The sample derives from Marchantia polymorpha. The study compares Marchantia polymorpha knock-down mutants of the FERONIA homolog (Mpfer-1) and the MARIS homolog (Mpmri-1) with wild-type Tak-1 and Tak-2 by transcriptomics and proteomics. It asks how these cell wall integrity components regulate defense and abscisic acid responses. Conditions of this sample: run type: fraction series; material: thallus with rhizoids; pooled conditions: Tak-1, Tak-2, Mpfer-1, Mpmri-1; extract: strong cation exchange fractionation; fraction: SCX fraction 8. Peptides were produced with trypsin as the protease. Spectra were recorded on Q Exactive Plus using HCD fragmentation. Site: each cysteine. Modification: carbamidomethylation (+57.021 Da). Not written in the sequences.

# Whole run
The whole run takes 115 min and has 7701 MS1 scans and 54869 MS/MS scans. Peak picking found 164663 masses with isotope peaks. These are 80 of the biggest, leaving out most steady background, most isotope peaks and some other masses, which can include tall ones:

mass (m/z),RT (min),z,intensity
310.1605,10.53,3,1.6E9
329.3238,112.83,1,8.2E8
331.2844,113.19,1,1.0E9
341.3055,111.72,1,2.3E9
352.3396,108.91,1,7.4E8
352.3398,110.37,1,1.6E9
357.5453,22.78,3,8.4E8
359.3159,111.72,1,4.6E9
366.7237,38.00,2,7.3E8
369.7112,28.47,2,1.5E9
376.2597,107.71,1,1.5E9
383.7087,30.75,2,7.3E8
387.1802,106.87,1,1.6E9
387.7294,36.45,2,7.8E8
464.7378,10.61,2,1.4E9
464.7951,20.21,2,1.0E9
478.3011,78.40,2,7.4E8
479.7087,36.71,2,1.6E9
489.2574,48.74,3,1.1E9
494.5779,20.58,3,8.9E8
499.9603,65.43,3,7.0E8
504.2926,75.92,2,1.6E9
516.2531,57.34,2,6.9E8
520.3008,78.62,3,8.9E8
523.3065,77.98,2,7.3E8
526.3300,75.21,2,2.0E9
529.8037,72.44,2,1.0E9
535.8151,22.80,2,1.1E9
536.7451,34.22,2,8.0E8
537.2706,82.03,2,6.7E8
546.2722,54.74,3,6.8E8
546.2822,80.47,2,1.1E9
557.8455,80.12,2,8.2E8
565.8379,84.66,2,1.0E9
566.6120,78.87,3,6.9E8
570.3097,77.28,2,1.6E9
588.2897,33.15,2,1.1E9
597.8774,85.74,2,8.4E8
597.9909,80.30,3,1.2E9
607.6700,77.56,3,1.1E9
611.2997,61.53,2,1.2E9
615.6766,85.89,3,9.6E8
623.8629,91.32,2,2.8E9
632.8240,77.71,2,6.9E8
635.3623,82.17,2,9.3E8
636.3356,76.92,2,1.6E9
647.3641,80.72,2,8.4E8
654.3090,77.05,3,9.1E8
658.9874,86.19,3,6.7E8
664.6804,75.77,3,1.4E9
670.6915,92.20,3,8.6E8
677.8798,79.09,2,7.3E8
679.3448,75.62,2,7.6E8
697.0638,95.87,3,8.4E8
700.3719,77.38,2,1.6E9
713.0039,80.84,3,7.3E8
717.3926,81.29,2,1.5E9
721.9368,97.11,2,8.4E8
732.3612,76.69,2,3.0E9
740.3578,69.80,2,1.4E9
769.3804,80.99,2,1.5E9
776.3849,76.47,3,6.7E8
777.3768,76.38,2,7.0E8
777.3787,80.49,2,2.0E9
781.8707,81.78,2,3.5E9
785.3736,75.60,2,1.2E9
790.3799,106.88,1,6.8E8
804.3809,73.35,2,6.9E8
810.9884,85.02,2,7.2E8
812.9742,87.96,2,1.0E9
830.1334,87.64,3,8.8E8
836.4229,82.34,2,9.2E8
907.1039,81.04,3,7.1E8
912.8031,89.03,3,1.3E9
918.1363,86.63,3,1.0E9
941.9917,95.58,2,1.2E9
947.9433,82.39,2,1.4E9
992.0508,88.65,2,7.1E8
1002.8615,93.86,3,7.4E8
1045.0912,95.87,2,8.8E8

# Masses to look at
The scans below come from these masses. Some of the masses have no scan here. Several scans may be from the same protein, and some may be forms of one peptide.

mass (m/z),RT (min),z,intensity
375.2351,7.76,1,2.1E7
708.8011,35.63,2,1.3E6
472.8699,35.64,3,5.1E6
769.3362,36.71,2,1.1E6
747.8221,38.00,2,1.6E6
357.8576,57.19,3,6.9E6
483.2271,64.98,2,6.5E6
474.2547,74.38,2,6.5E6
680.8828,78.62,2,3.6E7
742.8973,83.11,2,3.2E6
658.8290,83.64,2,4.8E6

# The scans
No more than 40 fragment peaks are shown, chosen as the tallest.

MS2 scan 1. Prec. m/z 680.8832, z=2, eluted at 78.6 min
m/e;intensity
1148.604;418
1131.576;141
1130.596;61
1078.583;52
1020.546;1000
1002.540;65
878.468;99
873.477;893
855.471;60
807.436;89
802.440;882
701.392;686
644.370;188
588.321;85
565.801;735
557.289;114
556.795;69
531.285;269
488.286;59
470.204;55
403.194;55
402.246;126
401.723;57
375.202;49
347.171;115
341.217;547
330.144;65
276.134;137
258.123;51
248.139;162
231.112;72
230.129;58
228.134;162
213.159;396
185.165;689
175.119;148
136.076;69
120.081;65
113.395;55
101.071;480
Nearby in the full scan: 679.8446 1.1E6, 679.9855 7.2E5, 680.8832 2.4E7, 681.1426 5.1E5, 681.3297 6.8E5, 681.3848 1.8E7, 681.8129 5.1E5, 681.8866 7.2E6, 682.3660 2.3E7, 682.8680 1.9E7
Fragment annotation:
175.119: y1 +R
402.246: y3 +NI
531.285: y4 +E
644.370: y5 +I
701.392: y6 +G
802.440: y7 +T
401.723: y7 2+
873.477: y8 +A
1020.546: y9 +F
1148.604: y10 +Q
213.159: b2 +LV
341.217: b3 +Q
488.286: b4 +F
855.471: y8-H2O
1002.540: y9-H2O
1130.596: y10-H2O
1131.576: y10-NH3
565.801: y10-H2O 2+
185.165: a2
228.134: int. VQ
248.139: int. QF-CO
276.134: int. QF
347.171: int. QFA
375.202: int. VQF
101.071: imm Q
120.081: imm F
Candidate: LVQFATGIENIR
P(correct): 0.99
From: asparagine--tRNA ligase (Mp_6g15140, A0AAF6BS79)

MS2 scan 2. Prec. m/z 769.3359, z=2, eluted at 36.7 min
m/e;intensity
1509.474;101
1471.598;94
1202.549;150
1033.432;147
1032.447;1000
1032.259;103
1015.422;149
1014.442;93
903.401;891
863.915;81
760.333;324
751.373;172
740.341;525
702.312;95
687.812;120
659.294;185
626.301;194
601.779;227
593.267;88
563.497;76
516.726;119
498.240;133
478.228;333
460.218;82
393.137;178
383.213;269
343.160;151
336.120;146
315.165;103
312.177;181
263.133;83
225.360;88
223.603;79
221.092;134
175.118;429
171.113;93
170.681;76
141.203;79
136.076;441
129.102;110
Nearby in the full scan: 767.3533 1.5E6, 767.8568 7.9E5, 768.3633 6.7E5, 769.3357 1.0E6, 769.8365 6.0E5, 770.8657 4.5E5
Fragment annotation:
175.118: y1 +R
312.177: y2 +H
383.213: y3 +A
498.240: y4 +D
626.301: y5 +Q
740.341: y6 +N
903.401: y7 +Y
1032.447: y8 +E
516.726: y8 2+
1202.549: y10 +GL
601.779: y10 2+
659.294: y11 2+ +D
221.092: b2 +YG
336.120: b3 +D
393.137: b4 +G
1014.442: y8-H2O
1015.422: y8-NH3
593.267: y10-NH3 2+
760.333: prec-H2O 2+
171.113: int. GL
343.160: int. GDGL
136.076: imm Y
Candidate: YGDGLEYNQDAHR
P(correct): 0.99
From: Alpha-amylase (AXG93_3911s1400, A0A176W325)

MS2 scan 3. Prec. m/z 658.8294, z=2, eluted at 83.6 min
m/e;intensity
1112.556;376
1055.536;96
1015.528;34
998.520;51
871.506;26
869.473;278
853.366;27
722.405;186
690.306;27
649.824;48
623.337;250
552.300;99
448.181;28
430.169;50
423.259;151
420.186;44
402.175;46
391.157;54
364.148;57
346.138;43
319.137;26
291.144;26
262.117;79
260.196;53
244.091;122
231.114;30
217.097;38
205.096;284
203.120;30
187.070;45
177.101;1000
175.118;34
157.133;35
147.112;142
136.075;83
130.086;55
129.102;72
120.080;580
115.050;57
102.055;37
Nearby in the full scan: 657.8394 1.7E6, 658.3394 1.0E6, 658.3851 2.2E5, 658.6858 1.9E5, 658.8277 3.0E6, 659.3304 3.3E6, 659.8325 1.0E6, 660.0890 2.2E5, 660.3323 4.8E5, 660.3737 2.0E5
Fragment annotation:
147.112: y1 +K
260.196: y2 +I
423.259: y3 +Y
552.300: y4 +E
623.337: y5 +A
722.405: y6 +V
869.473: y7 +F
998.520: y8 +E
1055.536: y9 +G
1112.556: y10 +G
205.096: b2 +GF
262.117: b3 +G
319.137: b4 +G
448.181: b5 +E
129.102: y1-H2O
130.086: y1-NH3
430.169: b5-H2O
177.101: a2
291.144: a4
420.186: a5
649.824: prec-H2O 2+
115.050: int. GG
187.070: int. GE
244.091: int. GGE
346.138: int. AEY-H2O
364.148: int. AEY
391.157: int. FGGE
102.055: imm E
120.080: imm F
136.075: imm Y
Candidate: GFGGEFVAEYIK
P(correct): 0.99
From: Alpha-amylase (AXG93_3911s1400, A0A176W325)

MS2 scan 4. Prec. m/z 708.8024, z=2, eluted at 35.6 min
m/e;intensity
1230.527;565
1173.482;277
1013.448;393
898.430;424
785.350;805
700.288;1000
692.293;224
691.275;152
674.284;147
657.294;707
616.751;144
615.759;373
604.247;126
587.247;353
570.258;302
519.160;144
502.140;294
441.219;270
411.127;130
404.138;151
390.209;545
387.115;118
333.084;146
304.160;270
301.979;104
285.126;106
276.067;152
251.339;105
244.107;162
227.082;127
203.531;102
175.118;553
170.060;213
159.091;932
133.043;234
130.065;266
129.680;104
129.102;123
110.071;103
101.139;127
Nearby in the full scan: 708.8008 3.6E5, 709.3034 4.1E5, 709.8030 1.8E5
Fragment annotation:
175.118: y1 +R
304.160: y2 +E
441.219: y3 +H
570.258: y4 +E
657.294: y5 +S
785.350: y6 +Q
898.430: y7 +L
1013.448: y8 +D
1173.482: y9 +C
587.247: y9 2+
1230.527: y10 +G
615.759: y10 2+
244.107: b2 +WG
404.138: b3 +C
519.160: b4 +D
700.288: prec-NH3 2+
333.084: int. GCD
110.071: imm H
133.043: imm C(cam)
159.091: imm W
Candidate: WGCDLQSEHER
P(correct): 0.99
From: asparagine--tRNA ligase (Mp_6g15140, A0AAF6BS79)

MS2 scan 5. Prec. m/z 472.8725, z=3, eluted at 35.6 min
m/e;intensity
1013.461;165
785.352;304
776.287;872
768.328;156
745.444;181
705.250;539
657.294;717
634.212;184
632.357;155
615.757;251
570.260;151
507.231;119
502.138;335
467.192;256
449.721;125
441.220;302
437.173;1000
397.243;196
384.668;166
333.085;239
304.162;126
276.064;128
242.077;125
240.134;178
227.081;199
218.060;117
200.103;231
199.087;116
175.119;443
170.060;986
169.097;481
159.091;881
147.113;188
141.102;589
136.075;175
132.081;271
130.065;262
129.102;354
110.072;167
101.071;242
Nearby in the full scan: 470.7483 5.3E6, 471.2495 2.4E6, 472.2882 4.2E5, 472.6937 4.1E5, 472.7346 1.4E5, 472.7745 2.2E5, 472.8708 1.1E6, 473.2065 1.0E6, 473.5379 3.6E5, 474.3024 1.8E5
Same neutral mass as scan 4, in a different charge state and at about the same time. Shared peaks include that scan's y1, y2, y3, y4, y5, y6, y8 and y10 2+.
Fragment annotation:
175.119: y1 +R
304.162: y2 +E
441.220: y3 +H
570.260: y4 +E
657.294: y5 +S
785.352: y6 +Q
449.721: y7 2+ +L
1013.461: y8 +D
507.231: y8 2+
615.757: y10 2+ +GC
768.328: y6-NH3
384.668: y6-NH3 2+
467.192: prec-NH3 3+
333.085: int. GCD
101.071: imm Q
110.072: imm H
159.091: imm W
Candidate: WGCDLQSEHER
P(correct): 0.99
From: asparagine--tRNA ligase (Mp_6g15140, A0AAF6BS79)

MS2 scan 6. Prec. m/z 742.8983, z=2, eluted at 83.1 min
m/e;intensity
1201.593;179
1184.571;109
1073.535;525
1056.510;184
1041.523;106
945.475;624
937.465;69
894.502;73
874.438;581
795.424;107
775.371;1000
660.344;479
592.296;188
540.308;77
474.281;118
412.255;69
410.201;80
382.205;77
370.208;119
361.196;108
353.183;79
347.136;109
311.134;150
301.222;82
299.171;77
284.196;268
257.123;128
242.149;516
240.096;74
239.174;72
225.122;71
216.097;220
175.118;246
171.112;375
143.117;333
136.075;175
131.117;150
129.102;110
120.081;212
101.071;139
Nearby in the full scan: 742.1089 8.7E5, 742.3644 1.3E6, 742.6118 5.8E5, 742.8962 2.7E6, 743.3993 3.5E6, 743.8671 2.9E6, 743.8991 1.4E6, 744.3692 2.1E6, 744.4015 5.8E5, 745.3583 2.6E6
Fragment annotation:
175.118: y1 +R
361.196: y2 +W
474.281: y3 +L
660.344: y5 +GE
775.371: y6 +N(deam)
874.438: y7 +V
945.475: y8 +A
1073.535: y9 +Q
1201.593: y10 +Q
171.112: b2 +GI
284.196: b3 +L
412.255: b4 +Q
540.308: b5 +Q
1056.510: y9-NH3
1184.571: y10-NH3
592.296: y10-H2O 2+
143.117: a2
242.149: int. LQ
257.123: int. QQ
299.171: int. QAV
370.208: int. LQQ
101.071: imm Q
Candidate: GILQQAVN(deam)GELWR
P(correct): 0.99
From: Alpha-amylase (AXG93_3911s1400, A0A176W325)

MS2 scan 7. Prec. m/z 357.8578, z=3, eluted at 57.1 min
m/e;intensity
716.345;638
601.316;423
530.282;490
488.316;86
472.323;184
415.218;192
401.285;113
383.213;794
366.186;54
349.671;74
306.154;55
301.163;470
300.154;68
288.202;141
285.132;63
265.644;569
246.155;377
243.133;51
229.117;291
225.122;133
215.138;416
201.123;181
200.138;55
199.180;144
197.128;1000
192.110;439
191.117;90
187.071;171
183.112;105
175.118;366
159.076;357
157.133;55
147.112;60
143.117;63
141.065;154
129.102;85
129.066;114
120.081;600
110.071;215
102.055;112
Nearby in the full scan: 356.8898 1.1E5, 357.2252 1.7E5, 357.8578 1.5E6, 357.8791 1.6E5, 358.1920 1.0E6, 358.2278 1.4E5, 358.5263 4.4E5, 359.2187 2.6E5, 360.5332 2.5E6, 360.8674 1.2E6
Fragment annotation:
175.118: y1 +R
246.155: y2 +A
383.213: y3 +H
192.110: y3 2+
530.282: y4 +F
265.644: y4 2+
601.316: y5 +A
301.163: y5 2+
716.345: y6 +D
415.218: y7 2+ +I
243.133: b2 +EL
366.186: y3-NH3
349.671: y6-H2O 2+
225.122: b2-H2O
102.055: a1
215.138: a2
159.076: int. DA-CO
187.071: int. DA
201.123: int. ID-CO
229.117: int. ID
285.132: int. FH
300.154: int. IDA
110.071: imm H
120.081: imm F
Candidate: ELIDAFHAR
P(correct): 0.99
From: Alpha-amylase (AXG93_3911s1400, A0A176W325)

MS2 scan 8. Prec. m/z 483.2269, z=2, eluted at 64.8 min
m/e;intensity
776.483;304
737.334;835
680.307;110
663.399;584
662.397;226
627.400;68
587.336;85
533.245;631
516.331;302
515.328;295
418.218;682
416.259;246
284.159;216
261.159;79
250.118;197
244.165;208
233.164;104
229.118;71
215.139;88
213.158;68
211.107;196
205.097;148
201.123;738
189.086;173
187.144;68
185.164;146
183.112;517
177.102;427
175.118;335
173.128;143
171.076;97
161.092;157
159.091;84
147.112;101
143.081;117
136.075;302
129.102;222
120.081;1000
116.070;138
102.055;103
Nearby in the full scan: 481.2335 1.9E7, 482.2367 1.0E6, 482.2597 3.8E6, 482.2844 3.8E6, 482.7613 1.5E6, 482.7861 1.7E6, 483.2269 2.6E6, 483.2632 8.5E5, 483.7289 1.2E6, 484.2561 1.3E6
Fragment annotation:
175.118: y1 +R
418.218: y3 +GW
533.245: y4 +D
680.307: y5 +F
737.334: y6 +G
229.118: b2 +EV
211.107: b2-H2O
102.055: a1
201.123: a2
177.102: int. GF-CO
205.097: int. GF
120.081: imm F
159.091: imm W
Candidate: EVGFDGWR
P(correct): 0.99
From: Alpha-amylase (AXG93_3911s1400, A0A176W325)

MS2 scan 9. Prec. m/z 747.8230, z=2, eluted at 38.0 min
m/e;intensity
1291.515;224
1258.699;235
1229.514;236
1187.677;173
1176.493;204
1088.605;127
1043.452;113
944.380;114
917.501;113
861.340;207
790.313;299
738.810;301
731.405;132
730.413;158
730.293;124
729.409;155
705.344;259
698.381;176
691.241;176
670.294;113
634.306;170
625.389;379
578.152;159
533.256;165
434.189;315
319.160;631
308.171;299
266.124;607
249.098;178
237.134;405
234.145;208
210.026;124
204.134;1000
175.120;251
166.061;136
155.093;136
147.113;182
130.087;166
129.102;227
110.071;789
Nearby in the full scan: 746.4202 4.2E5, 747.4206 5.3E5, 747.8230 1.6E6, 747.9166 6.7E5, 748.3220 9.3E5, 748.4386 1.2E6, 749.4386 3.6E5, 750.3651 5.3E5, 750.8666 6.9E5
Fragment annotation: none
Candidate: unknown

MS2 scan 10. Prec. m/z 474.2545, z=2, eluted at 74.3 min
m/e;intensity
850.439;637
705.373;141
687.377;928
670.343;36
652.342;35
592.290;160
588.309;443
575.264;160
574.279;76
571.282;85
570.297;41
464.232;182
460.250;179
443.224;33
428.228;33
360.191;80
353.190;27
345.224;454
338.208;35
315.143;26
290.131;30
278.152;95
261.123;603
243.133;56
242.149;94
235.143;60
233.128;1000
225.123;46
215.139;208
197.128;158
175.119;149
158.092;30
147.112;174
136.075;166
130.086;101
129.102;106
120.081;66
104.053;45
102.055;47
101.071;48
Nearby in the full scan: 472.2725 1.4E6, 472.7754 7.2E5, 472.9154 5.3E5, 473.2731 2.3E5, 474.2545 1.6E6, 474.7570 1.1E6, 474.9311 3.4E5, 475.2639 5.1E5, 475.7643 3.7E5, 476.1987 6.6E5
Fragment annotation:
147.112: y1 +K
278.152: y2 +M
464.232: y3 +W
592.290: y4 +Q
705.373: y5 +I
353.190: y5 2+
243.133: b2 +EL
129.102: y1-H2O
130.086: y1-NH3
261.123: y2-NH3
574.279: y4-H2O
575.264: y4-NH3
225.123: b2-H2O
338.208: b3-H2O
652.342: b5-H2O
102.055: a1
215.139: a2
428.228: int. IQW
101.071: imm Q
104.053: imm M
Candidate: ELIQWMK
P(correct): 0.99
From: Alpha-amylase (AXG93_3911s1400, A0A176W325)

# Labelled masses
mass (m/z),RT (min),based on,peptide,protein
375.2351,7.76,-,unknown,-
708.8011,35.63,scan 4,WGCDLQSEHER,asparagine--tRNA ligase (A0AAF6BS79)
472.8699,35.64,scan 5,WGCDLQSEHER,asparagine--tRNA ligase (A0AAF6BS79)
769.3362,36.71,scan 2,YGDGLEYNQDAHR,Alpha-amylase (A0A176W325)
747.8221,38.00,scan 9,unknown,-
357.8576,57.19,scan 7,ELIDAFHAR,Alpha-amylase (A0A176W325)
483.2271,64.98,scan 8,EVGFDGWR,Alpha-amylase (A0A176W325)
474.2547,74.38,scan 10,ELIQWMK,Alpha-amylase (A0A176W325)
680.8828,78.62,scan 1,LVQFATGIENIR,asparagine--tRNA ligase (A0AAF6BS79)
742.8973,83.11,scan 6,GILQQAVN(deam)GELWR,Alpha-amylase (A0A176W325)
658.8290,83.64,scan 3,GFGGEFVAEYIK,Alpha-amylase (A0A176W325)

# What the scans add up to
- Scans 1, 4 and 5: 2 peptides of asparagine--tRNA ligase (Mp_6g15140, A0AAF6BS79). These scans cover residues 502-512 and 611-622 of its 636 residues.
- Scans 2, 3, 6, 7, 8 and 10: 6 peptides of Alpha-amylase (AXG93_3911s1400, A0A176W325). These scans cover residues 178-186, 264-270, 275-282, 288-299, 316-328 and 351-363 of its 519 residues.